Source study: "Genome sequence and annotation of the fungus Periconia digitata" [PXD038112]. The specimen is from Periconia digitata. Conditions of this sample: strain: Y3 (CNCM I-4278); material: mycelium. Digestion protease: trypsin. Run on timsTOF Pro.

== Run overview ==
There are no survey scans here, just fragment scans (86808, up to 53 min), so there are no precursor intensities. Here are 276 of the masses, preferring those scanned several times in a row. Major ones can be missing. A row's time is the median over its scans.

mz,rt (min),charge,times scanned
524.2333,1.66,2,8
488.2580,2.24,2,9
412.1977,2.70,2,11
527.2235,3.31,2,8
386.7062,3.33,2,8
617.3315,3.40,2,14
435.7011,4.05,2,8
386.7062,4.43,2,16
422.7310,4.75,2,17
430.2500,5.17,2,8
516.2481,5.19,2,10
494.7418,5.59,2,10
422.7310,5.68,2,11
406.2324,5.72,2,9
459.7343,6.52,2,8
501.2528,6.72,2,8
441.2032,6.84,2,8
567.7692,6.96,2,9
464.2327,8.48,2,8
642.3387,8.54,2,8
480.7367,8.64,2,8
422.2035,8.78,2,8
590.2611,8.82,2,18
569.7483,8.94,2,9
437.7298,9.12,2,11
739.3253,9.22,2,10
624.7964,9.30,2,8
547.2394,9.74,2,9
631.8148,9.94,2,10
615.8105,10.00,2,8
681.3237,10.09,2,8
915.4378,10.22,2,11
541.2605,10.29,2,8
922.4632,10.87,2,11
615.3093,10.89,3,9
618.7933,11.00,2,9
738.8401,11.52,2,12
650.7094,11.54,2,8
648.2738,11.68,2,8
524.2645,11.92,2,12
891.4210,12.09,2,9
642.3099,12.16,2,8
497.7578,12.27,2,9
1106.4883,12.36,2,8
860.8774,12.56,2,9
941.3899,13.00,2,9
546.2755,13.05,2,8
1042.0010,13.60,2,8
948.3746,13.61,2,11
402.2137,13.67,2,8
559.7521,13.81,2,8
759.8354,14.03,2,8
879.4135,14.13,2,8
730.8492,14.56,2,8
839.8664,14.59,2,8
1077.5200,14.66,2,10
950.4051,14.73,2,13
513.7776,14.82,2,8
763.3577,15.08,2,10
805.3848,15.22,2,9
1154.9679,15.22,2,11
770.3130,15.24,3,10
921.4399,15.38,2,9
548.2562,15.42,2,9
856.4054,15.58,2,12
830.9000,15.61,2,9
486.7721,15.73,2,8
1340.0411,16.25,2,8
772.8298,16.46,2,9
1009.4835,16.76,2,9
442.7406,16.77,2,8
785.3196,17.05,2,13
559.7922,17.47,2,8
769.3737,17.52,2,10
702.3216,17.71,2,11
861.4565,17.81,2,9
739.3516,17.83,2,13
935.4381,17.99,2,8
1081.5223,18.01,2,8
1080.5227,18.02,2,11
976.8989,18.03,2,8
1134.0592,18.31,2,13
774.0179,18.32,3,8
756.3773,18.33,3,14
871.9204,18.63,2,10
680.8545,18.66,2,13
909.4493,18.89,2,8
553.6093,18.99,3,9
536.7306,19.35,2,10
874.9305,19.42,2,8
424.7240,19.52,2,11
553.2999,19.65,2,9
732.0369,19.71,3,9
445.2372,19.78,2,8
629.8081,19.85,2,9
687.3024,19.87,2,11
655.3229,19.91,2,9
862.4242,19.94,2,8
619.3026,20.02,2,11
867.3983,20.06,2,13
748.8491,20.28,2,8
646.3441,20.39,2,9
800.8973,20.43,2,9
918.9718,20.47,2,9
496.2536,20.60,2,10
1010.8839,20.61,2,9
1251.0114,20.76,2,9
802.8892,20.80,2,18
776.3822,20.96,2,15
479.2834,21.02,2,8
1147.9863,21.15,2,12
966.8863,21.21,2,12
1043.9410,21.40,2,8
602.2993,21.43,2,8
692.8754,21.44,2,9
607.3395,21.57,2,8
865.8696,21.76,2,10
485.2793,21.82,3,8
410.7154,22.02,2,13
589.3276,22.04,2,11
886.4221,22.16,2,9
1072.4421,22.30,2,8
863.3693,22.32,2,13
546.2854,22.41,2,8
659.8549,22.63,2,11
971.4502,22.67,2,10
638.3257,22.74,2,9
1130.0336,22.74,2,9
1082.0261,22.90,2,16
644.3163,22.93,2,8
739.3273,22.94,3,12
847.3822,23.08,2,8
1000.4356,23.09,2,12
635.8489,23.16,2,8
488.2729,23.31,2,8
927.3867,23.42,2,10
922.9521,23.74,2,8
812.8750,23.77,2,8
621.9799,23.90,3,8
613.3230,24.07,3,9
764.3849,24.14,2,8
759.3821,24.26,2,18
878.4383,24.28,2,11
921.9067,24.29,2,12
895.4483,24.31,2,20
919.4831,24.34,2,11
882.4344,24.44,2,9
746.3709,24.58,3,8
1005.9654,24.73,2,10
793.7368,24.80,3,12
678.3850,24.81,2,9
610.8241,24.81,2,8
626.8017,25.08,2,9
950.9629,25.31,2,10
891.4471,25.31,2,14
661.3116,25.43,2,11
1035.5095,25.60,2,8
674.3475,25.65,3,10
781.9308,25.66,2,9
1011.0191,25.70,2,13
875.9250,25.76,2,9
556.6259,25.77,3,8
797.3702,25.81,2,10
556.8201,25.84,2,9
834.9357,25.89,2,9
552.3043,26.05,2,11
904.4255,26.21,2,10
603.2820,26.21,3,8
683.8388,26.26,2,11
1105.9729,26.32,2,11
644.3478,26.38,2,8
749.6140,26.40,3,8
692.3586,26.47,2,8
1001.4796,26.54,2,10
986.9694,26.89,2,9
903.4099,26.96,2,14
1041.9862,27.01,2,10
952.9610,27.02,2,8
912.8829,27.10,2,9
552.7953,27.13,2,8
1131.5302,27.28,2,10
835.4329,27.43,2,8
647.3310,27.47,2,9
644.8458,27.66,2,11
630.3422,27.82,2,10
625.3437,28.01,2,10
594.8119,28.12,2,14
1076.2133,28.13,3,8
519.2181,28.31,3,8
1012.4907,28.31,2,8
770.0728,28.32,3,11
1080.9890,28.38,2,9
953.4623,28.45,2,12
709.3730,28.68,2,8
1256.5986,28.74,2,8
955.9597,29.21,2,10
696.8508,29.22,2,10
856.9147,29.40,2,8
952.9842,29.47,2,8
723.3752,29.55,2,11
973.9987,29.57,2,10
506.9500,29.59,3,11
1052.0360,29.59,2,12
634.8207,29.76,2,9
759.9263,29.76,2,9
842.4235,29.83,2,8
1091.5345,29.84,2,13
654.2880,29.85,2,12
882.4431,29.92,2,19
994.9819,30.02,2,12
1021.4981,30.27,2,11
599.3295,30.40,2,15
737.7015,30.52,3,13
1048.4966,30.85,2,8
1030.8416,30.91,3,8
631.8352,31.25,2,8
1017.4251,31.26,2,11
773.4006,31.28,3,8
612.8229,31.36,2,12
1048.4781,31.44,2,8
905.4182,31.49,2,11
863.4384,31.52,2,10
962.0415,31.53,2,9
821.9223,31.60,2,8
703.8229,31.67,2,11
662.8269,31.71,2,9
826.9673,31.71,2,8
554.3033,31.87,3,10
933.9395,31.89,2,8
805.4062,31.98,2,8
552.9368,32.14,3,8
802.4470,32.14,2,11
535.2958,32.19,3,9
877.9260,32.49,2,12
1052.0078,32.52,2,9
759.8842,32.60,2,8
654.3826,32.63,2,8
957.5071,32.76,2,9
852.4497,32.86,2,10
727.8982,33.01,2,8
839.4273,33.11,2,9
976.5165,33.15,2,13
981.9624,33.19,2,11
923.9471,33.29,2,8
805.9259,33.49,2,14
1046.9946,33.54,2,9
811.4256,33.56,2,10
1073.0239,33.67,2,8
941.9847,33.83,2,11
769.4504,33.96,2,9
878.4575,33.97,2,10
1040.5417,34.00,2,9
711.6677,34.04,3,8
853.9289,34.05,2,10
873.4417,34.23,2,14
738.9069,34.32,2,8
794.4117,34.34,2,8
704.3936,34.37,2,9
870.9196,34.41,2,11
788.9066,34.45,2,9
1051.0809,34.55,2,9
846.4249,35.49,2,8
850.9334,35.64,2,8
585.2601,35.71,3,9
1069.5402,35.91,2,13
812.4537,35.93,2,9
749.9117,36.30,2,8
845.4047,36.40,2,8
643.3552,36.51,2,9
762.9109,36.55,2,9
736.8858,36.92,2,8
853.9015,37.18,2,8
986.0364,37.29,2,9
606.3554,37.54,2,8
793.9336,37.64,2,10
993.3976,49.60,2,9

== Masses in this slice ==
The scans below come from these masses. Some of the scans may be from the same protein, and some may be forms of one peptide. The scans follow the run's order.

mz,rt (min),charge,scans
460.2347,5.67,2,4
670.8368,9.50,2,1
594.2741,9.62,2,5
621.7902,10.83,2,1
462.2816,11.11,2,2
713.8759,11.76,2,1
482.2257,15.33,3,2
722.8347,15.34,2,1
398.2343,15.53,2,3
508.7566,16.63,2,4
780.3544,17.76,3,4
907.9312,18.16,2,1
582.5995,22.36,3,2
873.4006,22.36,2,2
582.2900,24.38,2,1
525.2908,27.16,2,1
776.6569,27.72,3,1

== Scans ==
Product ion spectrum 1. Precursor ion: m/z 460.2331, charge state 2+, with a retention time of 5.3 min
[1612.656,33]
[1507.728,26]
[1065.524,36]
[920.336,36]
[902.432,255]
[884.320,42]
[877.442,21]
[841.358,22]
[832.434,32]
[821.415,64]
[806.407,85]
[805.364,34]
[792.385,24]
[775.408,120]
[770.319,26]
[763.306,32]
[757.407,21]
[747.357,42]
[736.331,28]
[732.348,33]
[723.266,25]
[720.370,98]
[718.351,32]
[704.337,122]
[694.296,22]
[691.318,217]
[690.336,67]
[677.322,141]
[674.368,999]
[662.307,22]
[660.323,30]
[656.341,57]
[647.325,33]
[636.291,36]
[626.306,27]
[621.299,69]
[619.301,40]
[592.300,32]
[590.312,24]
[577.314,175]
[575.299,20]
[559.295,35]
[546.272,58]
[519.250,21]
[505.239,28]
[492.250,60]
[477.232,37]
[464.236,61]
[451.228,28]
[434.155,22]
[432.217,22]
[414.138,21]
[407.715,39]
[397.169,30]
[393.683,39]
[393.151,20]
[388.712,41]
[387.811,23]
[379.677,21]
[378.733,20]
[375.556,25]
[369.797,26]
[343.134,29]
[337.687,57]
Identified fragments:
464.236 → y4
577.314 → y5 +L
674.368 → y6 +P
337.687 → y6^2+
775.408 → y7 +T
832.434 → y8 +G
757.407 → y7-H2O
407.715 → y8-H2O^2+
451.228 → prec-H2O^2+
ID: SGTPLESTK
Conf.: 0.90
Not ruled out: none in contention
Protein: Altered inheritance of mitochondria protein 21 (PDIGIT_LOCUS13739, A0A9W4USB4)

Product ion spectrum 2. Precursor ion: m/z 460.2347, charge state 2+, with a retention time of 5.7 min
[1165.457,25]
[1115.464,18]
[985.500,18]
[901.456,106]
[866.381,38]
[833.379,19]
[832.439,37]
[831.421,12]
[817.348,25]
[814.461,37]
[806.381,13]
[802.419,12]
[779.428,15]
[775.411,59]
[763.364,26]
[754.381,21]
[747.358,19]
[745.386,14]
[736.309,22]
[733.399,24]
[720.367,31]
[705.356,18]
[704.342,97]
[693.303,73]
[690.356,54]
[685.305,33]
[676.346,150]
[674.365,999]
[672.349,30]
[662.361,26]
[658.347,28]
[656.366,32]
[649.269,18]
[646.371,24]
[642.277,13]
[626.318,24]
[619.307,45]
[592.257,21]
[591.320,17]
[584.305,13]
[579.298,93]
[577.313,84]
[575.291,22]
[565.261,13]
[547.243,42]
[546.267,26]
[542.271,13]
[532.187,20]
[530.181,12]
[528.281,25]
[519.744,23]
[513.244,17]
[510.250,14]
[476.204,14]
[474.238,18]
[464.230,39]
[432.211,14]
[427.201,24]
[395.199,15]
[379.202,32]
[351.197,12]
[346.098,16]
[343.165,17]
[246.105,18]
Same precursor as scan 1 and at about the same time. Shared peaks include scan 1's y4, y5, y6, y7 and y8.
Identified fragments:
464.230 → y4
577.313 → y5 +L
674.365 → y6 +P
775.411 → y7 +T
832.439 → y8 +G
246.105 → b3 +SGT
379.202 → y7-H2O^2+
ID: SGTPLESTK
Conf.: 0.85
Not ruled out: none in contention
Protein: Altered inheritance of mitochondria protein 21 (PDIGIT_LOCUS13739, A0A9W4USB4)

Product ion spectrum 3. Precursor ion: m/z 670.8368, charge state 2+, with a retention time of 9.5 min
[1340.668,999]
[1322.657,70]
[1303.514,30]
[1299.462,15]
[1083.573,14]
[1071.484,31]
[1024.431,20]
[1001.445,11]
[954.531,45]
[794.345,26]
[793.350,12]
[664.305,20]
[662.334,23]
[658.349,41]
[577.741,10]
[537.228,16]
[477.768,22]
Identified fragments:
658.349 → y6
954.531 → y9 +PAK
477.768 → y9^2+
1083.573 → y10 +E
537.228 → b5-H2O
662.334 → prec-NH3^2+
ID: EQEPAKPLSDAR
Conf.: 0.80
Not ruled out: none in contention
Protein: Altered inheritance of mitochondria protein 21 (PDIGIT_LOCUS13739, A0A9W4USB4), if the peptide is right

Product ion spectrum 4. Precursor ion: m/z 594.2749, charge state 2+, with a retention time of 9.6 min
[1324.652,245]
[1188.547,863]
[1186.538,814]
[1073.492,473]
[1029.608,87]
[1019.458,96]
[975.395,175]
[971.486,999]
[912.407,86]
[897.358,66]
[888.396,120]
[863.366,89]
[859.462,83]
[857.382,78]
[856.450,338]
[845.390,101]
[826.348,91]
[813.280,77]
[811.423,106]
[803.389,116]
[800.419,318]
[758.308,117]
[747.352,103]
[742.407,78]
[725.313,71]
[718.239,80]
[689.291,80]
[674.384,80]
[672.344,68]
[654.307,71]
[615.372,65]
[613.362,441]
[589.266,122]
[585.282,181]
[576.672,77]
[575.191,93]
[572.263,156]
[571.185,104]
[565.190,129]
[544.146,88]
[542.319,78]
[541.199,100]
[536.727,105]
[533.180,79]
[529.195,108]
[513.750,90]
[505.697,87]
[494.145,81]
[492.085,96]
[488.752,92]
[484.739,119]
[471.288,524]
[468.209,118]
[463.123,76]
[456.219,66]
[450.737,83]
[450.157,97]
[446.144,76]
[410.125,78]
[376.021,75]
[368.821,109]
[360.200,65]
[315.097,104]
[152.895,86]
Identified fragments:
471.288 → y4
542.319 → y5 +A
613.362 → y6 +A
742.407 → y7 +E
856.450 → y9 +GG
971.486 → y10 +D
446.144 → b5
575.191 → b6 +E
585.282 → prec-H2O^2+
ID: SEDGGEAAPQVK
Conf.: 0.99
Not ruled out: none in contention
Protein: Altered inheritance of mitochondria protein 21 (PDIGIT_LOCUS13739, A0A9W4USB4)

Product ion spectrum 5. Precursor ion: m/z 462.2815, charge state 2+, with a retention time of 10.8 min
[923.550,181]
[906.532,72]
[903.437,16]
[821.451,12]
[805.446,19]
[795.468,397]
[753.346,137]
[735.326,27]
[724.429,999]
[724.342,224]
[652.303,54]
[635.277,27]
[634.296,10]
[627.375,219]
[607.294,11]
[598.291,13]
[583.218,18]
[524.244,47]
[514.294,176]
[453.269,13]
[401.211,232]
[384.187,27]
Identified fragments:
401.211 → y3 +PER
514.294 → y4 +I
627.375 → y5 +L
724.429 → y6 +P
795.468 → y7 +A
384.187 → y3-NH3
453.269 → int LIPE
ID: KAPLIPER
Conf.: 0.99
Not ruled out: none in contention
Protein: Altered inheritance of mitochondria protein 21 (PDIGIT_LOCUS13739, A0A9W4USB4)

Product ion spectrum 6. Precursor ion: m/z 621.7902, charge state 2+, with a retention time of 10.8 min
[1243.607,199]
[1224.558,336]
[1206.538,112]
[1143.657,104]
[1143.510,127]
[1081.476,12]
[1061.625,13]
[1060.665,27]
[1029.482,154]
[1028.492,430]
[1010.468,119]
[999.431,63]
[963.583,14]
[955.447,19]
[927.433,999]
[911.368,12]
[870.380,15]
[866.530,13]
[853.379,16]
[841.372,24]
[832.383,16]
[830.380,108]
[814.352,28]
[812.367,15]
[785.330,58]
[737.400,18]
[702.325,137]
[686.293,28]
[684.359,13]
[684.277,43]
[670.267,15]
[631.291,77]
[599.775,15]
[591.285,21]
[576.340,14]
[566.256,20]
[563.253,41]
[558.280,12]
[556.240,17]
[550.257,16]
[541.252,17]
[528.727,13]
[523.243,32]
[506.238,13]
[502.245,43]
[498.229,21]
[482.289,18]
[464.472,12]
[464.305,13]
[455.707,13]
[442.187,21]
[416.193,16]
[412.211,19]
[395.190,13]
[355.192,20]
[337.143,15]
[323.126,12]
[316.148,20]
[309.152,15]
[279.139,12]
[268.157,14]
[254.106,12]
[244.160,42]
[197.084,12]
Identified fragments:
244.160 → y2 +PK
502.245 → y4 +EE
631.291 → y5 +E
702.325 → y6 +A
830.380 → y7 +Q
927.433 → y8 +P
1028.492 → y9 +T
1143.510 → y10 +D
316.148 → b3 +VDT
541.252 → b5 +PQ
870.380 → b8 +AEE
999.431 → b9 +E
355.192 → y3-H2O
812.367 → y7-H2O
455.707 → y8-NH3^2+
1010.468 → y9-H2O
506.238 → y9-NH3^2+
563.253 → y10-H2O^2+
395.190 → b4-H2O
523.243 → b5-H2O
442.187 → int DTPQ
684.277 → int PQAEEE
ID: VDTPQAEEEPK
Conf.: 0.99
Not ruled out: none in contention
Protein: Altered inheritance of mitochondria protein 21 (PDIGIT_LOCUS13739, A0A9W4USB4)

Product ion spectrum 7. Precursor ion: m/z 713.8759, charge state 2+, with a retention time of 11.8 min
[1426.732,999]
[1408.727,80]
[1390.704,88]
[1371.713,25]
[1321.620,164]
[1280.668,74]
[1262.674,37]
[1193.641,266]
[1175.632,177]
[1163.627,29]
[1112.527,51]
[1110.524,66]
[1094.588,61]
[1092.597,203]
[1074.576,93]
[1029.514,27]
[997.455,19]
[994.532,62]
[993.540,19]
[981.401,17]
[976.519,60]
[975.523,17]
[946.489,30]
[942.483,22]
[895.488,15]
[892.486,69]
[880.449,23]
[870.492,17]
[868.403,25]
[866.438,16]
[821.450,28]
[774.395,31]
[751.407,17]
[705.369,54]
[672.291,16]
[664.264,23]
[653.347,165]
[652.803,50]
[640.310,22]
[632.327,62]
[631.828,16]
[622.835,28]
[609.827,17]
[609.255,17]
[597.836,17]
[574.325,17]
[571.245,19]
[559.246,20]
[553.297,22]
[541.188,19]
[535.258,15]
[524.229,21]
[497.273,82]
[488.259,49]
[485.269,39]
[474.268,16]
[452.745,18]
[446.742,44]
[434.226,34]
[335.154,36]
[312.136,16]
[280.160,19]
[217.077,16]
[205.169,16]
Identified fragments:
335.154 → y3 +TSQ
434.226 → y4 +V
774.395 → y8
942.483 → y10 +PA
1029.514 → y11 +S
485.269 → b5
653.347 → b7 +PA
821.450 → b9 +PA
892.486 → b10 +A
446.742 → b10^2+
993.540 → b11 +T
497.273 → b11^2+
1092.597 → b12 +V
1193.641 → b13 +T
1280.668 → b14 +S
217.077 → y2-NH3
975.523 → b11-H2O
976.519 → b11-NH3
488.259 → b11-H2O^2+
1074.576 → b12-H2O
1175.632 → b13-H2O
1262.674 → b14-H2O
631.828 → b14-H2O^2+
632.327 → b14-NH3^2+
705.369 → prec-NH3^2+
ID: KPTASPAPAATVTSQ
Conf.: 0.99
Not ruled out: none in contention
Protein: Altered inheritance of mitochondria protein 21 (PDIGIT_LOCUS13739, A0A9W4USB4)

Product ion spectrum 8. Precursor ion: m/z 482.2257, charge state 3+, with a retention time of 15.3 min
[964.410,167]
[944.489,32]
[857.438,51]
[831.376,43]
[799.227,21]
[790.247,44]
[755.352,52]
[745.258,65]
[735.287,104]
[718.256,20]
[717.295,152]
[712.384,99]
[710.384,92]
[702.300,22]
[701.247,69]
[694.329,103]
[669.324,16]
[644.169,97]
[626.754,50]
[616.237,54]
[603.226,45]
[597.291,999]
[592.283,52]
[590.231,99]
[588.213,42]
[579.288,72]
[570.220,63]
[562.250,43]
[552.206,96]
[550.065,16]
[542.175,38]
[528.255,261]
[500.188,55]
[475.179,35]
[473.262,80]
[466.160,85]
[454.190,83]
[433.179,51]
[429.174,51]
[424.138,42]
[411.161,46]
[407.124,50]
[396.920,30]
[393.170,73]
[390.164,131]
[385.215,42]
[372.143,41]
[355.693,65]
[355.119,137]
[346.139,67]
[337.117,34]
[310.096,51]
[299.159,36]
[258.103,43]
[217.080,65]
Identified fragments:
385.215 → y3 +HTK
597.291 → y5 +PD
299.159 → y5^2+
710.384 → y6 +L
355.693 → y6^2+
857.438 → y7 +F
944.489 → y8 +S
588.213 → b5
735.287 → b6 +F
579.288 → y5-H2O
528.255 → y9-NH3^2+
592.283 → y10-NH3^2+
355.119 → b3-H2O
570.220 → b5-H2O
717.295 → b6-H2O
718.256 → b6-NH3
217.080 → a2
ID: EDQQSFLPDHTK
Conf.: 0.90
Not ruled out: none in contention
Protein: Altered inheritance of mitochondria protein 21 (PDIGIT_LOCUS13739, A0A9W4USB4)

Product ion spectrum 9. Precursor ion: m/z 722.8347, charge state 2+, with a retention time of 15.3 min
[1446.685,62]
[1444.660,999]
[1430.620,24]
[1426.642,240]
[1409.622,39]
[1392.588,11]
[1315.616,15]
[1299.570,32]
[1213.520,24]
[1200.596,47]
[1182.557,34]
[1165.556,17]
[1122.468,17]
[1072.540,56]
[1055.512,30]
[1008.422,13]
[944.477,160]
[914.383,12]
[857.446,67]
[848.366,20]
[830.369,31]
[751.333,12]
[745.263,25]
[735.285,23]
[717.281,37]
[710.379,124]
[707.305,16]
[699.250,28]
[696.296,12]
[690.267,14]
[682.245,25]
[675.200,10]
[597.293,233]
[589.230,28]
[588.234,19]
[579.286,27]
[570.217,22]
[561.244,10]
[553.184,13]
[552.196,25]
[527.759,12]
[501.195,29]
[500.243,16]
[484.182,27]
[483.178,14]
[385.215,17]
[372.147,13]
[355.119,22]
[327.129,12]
The same neutral mass as scan 8, at another charge and at about the same time. Shared peaks include scan 8's b6, y3, y5, y6, y7 and y8.
Identified fragments:
385.215 → y3 +HTK
500.243 → y4 +D
597.293 → y5 +P
710.379 → y6 +L
857.446 → y7 +F
944.477 → y8 +S
1072.540 → y9 +Q
1200.596 → y10 +Q
1315.616 → y11 +D
501.195 → b4
588.234 → b5 +S
735.285 → b6 +F
848.366 → b7 +L
579.286 → y5-H2O
1055.512 → y9-NH3
527.759 → y9-H2O^2+
355.119 → b3-H2O
483.178 → b4-H2O
570.217 → b5-H2O
717.281 → b6-H2O
830.369 → b7-H2O
1444.660 → prec
372.147 → int DQQ
ID: EDQQSFLPDHTK
Conf.: 0.99
Not ruled out: none in contention
Protein: Altered inheritance of mitochondria protein 21 (PDIGIT_LOCUS13739, A0A9W4USB4)

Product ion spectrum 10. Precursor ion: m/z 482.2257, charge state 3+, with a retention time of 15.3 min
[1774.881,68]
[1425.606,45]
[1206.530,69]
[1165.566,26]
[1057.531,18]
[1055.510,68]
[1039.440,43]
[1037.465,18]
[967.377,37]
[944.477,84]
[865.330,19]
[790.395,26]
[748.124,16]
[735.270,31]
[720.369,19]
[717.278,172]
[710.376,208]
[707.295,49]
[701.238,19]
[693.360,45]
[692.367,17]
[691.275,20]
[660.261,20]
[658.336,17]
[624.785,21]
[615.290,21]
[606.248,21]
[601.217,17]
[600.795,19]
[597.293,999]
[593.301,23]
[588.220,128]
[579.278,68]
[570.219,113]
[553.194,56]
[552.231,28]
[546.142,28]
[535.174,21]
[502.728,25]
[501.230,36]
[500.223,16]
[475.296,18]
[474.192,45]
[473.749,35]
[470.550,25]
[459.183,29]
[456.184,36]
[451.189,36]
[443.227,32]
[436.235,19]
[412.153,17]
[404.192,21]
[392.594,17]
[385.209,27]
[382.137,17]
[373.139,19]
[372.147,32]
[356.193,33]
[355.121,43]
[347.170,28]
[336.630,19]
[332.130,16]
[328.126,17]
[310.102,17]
The same precursor as scan 8 and at about the same time. Recurring here: that scan's b5, y5, y6 and y8.
Identified fragments:
597.293 → y5
710.376 → y6 +L
944.477 → y8 +SF
600.795 → y10^2+ +QQ
588.220 → b5
579.278 → y5-H2O
692.367 → y6-H2O
1055.510 → y9-NH3
355.121 → b3-H2O
717.278 → b6-H2O
372.147 → int DQQ
451.189 → int PDHT
ID: EDQQSFLPDHTK
Conf.: 0.99
Not ruled out: none in contention
Protein: Altered inheritance of mitochondria protein 21 (PDIGIT_LOCUS13739, A0A9W4USB4)

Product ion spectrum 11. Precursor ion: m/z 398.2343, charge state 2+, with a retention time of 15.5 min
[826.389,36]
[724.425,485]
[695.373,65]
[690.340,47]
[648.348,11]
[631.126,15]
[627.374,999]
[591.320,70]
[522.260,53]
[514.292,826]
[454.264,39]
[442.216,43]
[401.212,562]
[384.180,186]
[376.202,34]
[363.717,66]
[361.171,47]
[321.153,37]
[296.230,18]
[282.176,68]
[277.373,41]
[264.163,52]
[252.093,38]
Against scan 5, the neutral mass is about 128.09 Da lighter. Recurring here: scan 5's y3, y4, y5 and y6.
Identified fragments:
401.212 → y3 +PER
514.292 → y4 +I
627.374 → y5 +L
724.425 → y6 +P
282.176 → b3 +APL
384.180 → y3-NH3
ID: APLIPER
Conf.: 0.99
Not ruled out: none in contention
Protein: Altered inheritance of mitochondria protein 21 (PDIGIT_LOCUS13739, A0A9W4USB4)

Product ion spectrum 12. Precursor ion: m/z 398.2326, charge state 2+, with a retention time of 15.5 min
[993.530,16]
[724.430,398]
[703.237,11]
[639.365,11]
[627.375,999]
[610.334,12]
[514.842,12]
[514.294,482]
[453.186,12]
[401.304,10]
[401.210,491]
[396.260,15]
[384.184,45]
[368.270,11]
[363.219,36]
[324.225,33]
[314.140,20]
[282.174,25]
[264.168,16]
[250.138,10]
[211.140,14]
The same precursor as scan 11 and at about the same time. Shared peaks include scan 11's y3, y4, y5 and y6.
Identified fragments:
401.210 → y3 +PER
514.294 → y4 +I
627.375 → y5 +L
724.430 → y6 +P
384.184 → y3-NH3
264.168 → b3-H2O
ID: APLIPER
Conf.: 0.98
Not ruled out: none in contention
Protein: Altered inheritance of mitochondria protein 21 (PDIGIT_LOCUS13739, A0A9W4USB4)

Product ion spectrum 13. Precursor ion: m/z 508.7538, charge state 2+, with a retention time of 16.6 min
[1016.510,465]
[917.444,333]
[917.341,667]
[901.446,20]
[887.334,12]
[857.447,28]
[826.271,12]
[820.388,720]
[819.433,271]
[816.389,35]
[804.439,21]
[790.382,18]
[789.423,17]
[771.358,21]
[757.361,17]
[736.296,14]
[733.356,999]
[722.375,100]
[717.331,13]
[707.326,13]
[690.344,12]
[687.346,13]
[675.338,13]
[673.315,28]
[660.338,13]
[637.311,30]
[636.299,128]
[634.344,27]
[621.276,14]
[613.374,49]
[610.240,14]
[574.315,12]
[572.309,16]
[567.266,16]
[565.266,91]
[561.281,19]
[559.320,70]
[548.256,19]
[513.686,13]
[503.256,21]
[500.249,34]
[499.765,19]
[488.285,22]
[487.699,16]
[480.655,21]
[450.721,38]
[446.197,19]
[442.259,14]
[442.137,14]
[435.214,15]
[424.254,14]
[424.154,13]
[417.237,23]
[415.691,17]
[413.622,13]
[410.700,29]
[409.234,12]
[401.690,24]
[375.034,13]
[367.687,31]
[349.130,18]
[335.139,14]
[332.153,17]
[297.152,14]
Identified fragments:
565.266 → y4
636.299 → y5 +A
733.356 → y6 +P
820.388 → y7 +S
410.700 → y7^2+
917.444 → y8 +P
548.256 → y4-NH3
401.690 → y7-H2O^2+
450.721 → y8-NH3^2+
499.765 → prec-H2O^2+
500.249 → prec-NH3^2+
1016.510 → prec
297.152 → int PAQ
ID: VPSPAQFDR
Conf.: 0.95
Not ruled out: none in contention
Protein: Altered inheritance of mitochondria protein 21 (PDIGIT_LOCUS13739, A0A9W4USB4)

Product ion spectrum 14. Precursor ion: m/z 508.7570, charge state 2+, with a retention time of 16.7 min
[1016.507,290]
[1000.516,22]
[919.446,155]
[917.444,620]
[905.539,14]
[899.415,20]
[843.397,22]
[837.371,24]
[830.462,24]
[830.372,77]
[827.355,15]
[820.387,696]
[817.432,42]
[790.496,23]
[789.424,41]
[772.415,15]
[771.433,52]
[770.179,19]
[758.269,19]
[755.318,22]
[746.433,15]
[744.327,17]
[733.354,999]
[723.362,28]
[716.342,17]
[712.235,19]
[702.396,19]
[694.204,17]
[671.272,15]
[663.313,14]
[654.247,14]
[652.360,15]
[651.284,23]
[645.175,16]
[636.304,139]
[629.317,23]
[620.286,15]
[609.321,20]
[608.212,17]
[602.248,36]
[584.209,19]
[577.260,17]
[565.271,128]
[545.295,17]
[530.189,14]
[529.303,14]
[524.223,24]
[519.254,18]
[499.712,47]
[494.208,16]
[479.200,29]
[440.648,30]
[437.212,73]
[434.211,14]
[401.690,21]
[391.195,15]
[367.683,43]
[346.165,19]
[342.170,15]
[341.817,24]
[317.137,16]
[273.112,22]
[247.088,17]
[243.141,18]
Same precursor as scan 13 and at about the same time. Recurring here: that scan's y4, y5, y6, y7 and y8.
Identified fragments:
437.212 → y3 +FDR
565.271 → y4 +Q
636.304 → y5 +A
733.354 → y6 +P
820.387 → y7 +S
917.444 → y8 +P
273.112 → y2-NH3
716.342 → y6-NH3
401.690 → y7-H2O^2+
899.415 → y8-H2O
1016.507 → prec
ID: VPSPAQFDR
Conf.: 0.99
Not ruled out: none in contention
Protein: Altered inheritance of mitochondria protein 21 (PDIGIT_LOCUS13739, A0A9W4USB4)

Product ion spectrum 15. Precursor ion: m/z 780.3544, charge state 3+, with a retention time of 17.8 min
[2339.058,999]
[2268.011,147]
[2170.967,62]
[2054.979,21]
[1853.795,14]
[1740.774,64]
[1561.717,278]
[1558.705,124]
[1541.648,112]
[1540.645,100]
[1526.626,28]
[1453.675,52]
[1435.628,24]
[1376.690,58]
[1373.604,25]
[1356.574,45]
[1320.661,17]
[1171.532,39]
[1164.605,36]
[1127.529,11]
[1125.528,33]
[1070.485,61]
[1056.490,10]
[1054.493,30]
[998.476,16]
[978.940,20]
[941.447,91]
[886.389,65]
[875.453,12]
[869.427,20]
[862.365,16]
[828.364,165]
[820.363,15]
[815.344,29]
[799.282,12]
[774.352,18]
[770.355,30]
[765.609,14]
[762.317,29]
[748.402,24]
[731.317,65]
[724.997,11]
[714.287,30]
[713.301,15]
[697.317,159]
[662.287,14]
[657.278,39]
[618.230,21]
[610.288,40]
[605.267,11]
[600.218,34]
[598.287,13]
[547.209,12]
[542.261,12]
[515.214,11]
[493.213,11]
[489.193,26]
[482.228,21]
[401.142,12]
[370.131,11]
Identified fragments:
542.261 → y4
657.278 → y5 +D
770.355 → y6 +L
869.427 → y7 +V
998.476 → y8 +E
1127.529 → y9 +E
1453.675 → y13
820.363 → y15^2+ +DA
1740.774 → y16 +T
2170.967 → y20
2268.011 → y21 +P
815.344 → b8
886.389 → b9 +A
1054.493 → b11 +PA
1125.528 → b12 +A
2054.979 → b20
774.352 → prec-H2O^3+
2339.058 → prec
ID: APSQSQTDAPAASEEVLDKEEH
Conf.: 0.99
Not ruled out: none in contention
Protein: Altered inheritance of mitochondria protein 21 (PDIGIT_LOCUS13739, A0A9W4USB4)

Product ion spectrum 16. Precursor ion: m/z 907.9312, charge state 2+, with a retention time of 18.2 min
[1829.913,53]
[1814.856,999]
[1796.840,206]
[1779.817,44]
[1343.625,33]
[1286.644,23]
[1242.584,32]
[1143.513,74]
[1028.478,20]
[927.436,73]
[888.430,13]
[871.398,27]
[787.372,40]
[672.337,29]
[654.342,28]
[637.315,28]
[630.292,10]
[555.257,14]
Relative to scan 6, this peptide measures about 572.28 Da heavier. Shared peaks include that scan's y8, y9 and y10. Shifted by that mass: that scan's b3 to 888.430 (b8 here).
Identified fragments:
927.436 → y8
1028.478 → y9 +T
1143.513 → y10 +D
1242.584 → y11 +V
1343.625 → y12 +T
787.372 → b7
888.430 → b8 +T
654.342 → b6-H2O
871.398 → b8-NH3
1814.856 → prec
ID: QLETTVDTPQAEEEPK
Conf.: 0.90
Not ruled out: none in contention
Protein: Altered inheritance of mitochondria protein 21 (PDIGIT_LOCUS13739, A0A9W4USB4)

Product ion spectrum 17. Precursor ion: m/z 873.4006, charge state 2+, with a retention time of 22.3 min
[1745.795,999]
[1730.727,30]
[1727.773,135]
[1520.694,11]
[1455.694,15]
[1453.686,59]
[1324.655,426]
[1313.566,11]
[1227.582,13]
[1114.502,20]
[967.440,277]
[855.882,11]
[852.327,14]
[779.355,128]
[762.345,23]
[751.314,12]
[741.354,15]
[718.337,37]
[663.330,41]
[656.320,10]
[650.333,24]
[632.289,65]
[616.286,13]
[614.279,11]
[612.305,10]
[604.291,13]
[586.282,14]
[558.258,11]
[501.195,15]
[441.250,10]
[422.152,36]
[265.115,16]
Identified fragments:
612.305 → y5
741.354 → y6 +E
967.440 → y8 +PE
1114.502 → y9 +F
1227.582 → y10 +L
1324.655 → y11 +P
1453.686 → y12 +E
422.152 → b3 +EYE
632.289 → b5 +PL
779.355 → b6 +F
718.337 → y12-H2O^2+
501.195 → b4-H2O
614.279 → b5-H2O
265.115 → a2
604.291 → a5
1745.795 → prec
ID: EYEPLFPEEEHQAK
Conf.: 0.99
Not ruled out: none in contention
Protein: Altered inheritance of mitochondria protein 21 (PDIGIT_LOCUS13739, A0A9W4USB4)

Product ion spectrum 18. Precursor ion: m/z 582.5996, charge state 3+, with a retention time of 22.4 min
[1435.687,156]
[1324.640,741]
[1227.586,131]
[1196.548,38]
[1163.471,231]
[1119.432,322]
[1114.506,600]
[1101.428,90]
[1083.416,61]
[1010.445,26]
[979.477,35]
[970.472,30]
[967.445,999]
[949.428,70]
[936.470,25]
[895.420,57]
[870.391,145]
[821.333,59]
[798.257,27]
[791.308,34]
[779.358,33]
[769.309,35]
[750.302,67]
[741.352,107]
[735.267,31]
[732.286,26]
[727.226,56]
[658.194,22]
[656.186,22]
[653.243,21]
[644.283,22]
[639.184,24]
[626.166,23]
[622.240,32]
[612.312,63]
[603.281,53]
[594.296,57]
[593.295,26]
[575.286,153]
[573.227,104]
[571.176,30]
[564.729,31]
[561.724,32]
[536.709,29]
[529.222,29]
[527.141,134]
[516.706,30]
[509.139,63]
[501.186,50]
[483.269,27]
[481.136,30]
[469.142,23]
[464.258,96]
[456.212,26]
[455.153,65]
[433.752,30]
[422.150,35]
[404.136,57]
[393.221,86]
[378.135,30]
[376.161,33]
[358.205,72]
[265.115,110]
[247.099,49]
Same neutral mass as scan 17, at another charge and at about the same time. The peaks in common include scan 17's b3, b6, y5, y6, y8, y9, y10 and y11.
Identified fragments:
483.269 → y4
612.312 → y5 +E
741.352 → y6 +E
870.391 → y7 +E
967.445 → y8 +P
1114.506 → y9 +F
1227.586 → y10 +L
1324.640 → y11 +P
422.150 → b3 +EYE
779.358 → b6 +PLF
594.296 → y5-H2O
949.428 → y8-H2O
1435.687 → y12-H2O
265.115 → a2
622.240 → int PEEEH
750.302 → int PEEEHQ
ID: EYEPLFPEEEHQAK
Conf.: 0.99
Not ruled out: none in contention
Protein: Altered inheritance of mitochondria protein 21 (PDIGIT_LOCUS13739, A0A9W4USB4)

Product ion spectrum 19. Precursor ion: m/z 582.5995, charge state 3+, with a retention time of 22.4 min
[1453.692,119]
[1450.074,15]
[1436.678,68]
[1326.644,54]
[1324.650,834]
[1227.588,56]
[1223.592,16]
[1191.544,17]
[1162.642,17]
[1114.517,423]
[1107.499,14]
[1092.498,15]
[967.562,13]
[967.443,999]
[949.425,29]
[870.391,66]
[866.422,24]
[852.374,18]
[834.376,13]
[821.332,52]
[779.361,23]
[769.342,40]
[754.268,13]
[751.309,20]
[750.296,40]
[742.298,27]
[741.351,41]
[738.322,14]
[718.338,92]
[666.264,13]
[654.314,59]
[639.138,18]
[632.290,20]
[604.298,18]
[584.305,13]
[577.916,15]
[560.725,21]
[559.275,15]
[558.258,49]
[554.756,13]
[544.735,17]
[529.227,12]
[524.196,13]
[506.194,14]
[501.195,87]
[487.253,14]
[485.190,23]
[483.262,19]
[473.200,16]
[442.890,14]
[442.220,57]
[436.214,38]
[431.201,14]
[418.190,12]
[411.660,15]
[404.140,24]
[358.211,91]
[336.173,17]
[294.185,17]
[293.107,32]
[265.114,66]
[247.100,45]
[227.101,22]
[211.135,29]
The same precursor as scan 18 and at about the same time. Shared peaks include scan 18's b6, y4, y6, y7, y8, y9, y10 and y11.
Identified fragments:
483.262 → y4
741.351 → y6 +EE
870.391 → y7 +E
967.443 → y8 +P
1114.517 → y9 +F
1227.588 → y10 +L
1324.650 → y11 +P
442.220 → y11^3+
1453.692 → y12 +E
632.290 → b5
779.361 → b6 +F
852.374 → y7-H2O
949.425 → y8-H2O
654.314 → y11-NH3^2+
1436.678 → y12-NH3
718.338 → y12-H2O^2+
404.140 → b3-H2O
501.195 → b4-H2O
265.114 → a2
604.298 → a5
227.101 → int EP
358.211 → int PLF
485.190 → int PEEE
487.253 → int EPLF
584.305 → int PLFPE
ID: EYEPLFPEEEHQAK
Conf.: 0.99
Not ruled out: none in contention
Protein: Altered inheritance of mitochondria protein 21 (PDIGIT_LOCUS13739, A0A9W4USB4)

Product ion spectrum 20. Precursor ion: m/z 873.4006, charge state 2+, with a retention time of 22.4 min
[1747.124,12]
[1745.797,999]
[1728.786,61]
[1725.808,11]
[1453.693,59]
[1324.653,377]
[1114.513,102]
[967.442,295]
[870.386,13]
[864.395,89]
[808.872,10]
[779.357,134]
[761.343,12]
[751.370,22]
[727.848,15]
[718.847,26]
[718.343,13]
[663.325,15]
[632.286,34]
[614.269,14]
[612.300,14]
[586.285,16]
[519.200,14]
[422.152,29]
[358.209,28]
Same precursor as scan 17 and at about the same time. Shared peaks include scan 17's b3, b5, b6, y5, y8, y9, y11 and y12.
Identified fragments:
612.300 → y5
870.386 → y7 +EE
967.442 → y8 +P
1114.513 → y9 +F
1324.653 → y11 +PL
1453.693 → y12 +E
808.872 → y13^2+ +Y
422.152 → b3 +EYE
519.200 → b4 +P
632.286 → b5 +L
779.357 → b6 +F
718.343 → y12-H2O^2+
718.847 → y12-NH3^2+
614.269 → b5-H2O
761.343 → b6-H2O
864.395 → prec-H2O^2+
1745.797 → prec
358.209 → int PLF
ID: EYEPLFPEEEHQAK
Conf.: 0.99
Not ruled out: none in contention
Protein: Altered inheritance of mitochondria protein 21 (PDIGIT_LOCUS13739, A0A9W4USB4)

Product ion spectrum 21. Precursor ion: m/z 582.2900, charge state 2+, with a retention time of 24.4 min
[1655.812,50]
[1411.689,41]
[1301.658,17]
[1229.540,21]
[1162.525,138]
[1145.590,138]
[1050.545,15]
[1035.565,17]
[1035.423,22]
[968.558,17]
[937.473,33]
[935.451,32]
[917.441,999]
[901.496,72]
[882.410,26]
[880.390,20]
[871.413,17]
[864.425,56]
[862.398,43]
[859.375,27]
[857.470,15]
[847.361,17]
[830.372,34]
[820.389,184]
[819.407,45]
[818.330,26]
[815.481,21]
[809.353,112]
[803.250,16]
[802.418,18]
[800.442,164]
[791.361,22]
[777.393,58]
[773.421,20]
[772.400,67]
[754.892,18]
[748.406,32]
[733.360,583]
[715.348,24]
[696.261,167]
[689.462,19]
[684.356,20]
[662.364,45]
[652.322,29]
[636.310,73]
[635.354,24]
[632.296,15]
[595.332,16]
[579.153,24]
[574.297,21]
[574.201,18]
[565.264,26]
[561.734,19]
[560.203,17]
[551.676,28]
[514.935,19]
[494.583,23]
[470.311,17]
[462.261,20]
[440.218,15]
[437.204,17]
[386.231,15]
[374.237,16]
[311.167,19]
Against scan 14, the neutral mass is about 147.07 Da heavier. The peaks in common include scan 14's y3, y4, y5, y6, y7 and y8.
Identified fragments:
437.204 → y3 +FDR
565.264 → y4 +Q
636.310 → y5 +A
733.360 → y6 +P
820.389 → y7 +S
917.441 → y8 +P
715.348 → y6-H2O
ID: FVPSPAQFDR
Conf.: 0.99
Not ruled out: none in contention
Protein: Altered inheritance of mitochondria protein 21 (PDIGIT_LOCUS13739, A0A9W4USB4)
Likely interfering peptide: GHWEEGLASDSESIVK/3 at m/z 581.94, with y6 662.364, y7 777.393, b7 809.353, y8 864.425, b8 880.390

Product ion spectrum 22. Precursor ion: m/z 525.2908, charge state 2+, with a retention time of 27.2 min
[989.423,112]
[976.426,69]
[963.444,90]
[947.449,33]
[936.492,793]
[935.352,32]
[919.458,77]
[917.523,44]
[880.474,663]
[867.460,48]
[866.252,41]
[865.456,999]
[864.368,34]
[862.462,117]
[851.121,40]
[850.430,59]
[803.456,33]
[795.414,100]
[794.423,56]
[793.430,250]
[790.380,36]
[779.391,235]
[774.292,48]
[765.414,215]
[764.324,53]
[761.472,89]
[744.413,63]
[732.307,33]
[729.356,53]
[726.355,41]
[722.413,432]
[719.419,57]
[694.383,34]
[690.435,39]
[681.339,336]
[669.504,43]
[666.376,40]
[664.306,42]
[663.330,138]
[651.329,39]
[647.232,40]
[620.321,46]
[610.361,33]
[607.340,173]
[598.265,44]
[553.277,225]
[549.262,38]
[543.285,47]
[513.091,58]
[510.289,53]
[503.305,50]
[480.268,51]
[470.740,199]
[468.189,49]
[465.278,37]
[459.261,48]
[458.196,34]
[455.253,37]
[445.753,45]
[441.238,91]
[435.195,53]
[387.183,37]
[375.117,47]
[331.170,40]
Identified fragments:
553.277 → y5
681.339 → y6 +Q
794.423 → y7 +L
865.456 → y8 +A
936.492 → y9 +A
664.306 → y6-NH3
919.458 → y9-NH3
ID: IAALQAGFMK
Conf.: 0.99
Not ruled out: none in contention
Protein: Altered inheritance of mitochondria protein 21 (PDIGIT_LOCUS13739, A0A9W4USB4)

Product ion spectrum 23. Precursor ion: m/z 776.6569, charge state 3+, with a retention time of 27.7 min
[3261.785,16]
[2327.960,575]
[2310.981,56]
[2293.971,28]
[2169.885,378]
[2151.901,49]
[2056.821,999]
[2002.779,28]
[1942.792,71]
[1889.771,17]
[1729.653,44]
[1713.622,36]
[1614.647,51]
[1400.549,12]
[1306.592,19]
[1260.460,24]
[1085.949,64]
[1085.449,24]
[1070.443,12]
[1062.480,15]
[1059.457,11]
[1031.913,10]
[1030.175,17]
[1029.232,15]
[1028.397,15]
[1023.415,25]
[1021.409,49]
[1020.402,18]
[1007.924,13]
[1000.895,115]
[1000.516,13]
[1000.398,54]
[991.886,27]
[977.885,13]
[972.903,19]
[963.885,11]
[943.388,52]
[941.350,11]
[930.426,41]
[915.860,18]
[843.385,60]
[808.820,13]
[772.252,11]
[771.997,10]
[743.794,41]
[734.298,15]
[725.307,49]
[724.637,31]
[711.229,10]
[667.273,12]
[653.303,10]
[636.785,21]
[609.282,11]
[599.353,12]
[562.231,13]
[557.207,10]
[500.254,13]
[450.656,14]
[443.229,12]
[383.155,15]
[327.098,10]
Identified fragments: nothing assigned
ID: none found

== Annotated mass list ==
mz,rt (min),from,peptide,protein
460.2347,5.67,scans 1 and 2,SGTPLESTK,Altered inheritance of mitochondria protein 21 (A0A9W4USB4)
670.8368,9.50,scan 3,EQEPAKPLSDAR (uncertain),"Altered inheritance of mitochondria protein 21 (A0A9W4USB4), if the peptide is right"
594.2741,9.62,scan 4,SEDGGEAAPQVK,Altered inheritance of mitochondria protein 21 (A0A9W4USB4)
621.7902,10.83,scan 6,VDTPQAEEEPK,Altered inheritance of mitochondria protein 21 (A0A9W4USB4)
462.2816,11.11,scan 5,KAPLIPER,Altered inheritance of mitochondria protein 21 (A0A9W4USB4)
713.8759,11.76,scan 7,KPTASPAPAATVTSQ,Altered inheritance of mitochondria protein 21 (A0A9W4USB4)
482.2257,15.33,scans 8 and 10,EDQQSFLPDHTK,Altered inheritance of mitochondria protein 21 (A0A9W4USB4)
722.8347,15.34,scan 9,EDQQSFLPDHTK,Altered inheritance of mitochondria protein 21 (A0A9W4USB4)
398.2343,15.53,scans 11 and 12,APLIPER,Altered inheritance of mitochondria protein 21 (A0A9W4USB4)
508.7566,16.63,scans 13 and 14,VPSPAQFDR,Altered inheritance of mitochondria protein 21 (A0A9W4USB4)
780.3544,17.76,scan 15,APSQSQTDAPAASEEVLDKEEH,Altered inheritance of mitochondria protein 21 (A0A9W4USB4)
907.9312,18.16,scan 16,QLETTVDTPQAEEEPK,Altered inheritance of mitochondria protein 21 (A0A9W4USB4)
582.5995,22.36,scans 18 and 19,EYEPLFPEEEHQAK,Altered inheritance of mitochondria protein 21 (A0A9W4USB4)
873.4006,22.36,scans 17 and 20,EYEPLFPEEEHQAK,Altered inheritance of mitochondria protein 21 (A0A9W4USB4)
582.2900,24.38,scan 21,FVPSPAQFDR,Altered inheritance of mitochondria protein 21 (A0A9W4USB4)
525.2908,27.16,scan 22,IAALQAGFMK,Altered inheritance of mitochondria protein 21 (A0A9W4USB4)
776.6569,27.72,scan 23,unlabelled,-

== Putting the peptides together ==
- Scans 1, 2, 4, 5, 6, 7, 8, 9, 10, 11, 12, 13, 14, 15, 16, 17, 18, 19, 20, 21 and 22: 13 peptides of Altered inheritance of mitochondria protein 21 (PDIGIT_LOCUS13739, A0A9W4USB4). These scans cover residues 502-534, 567-582, 612-623, 708-715, 740-751, 765-774, 819-833 and 875-896 of its 999 residues. Scan 3 may belong here too.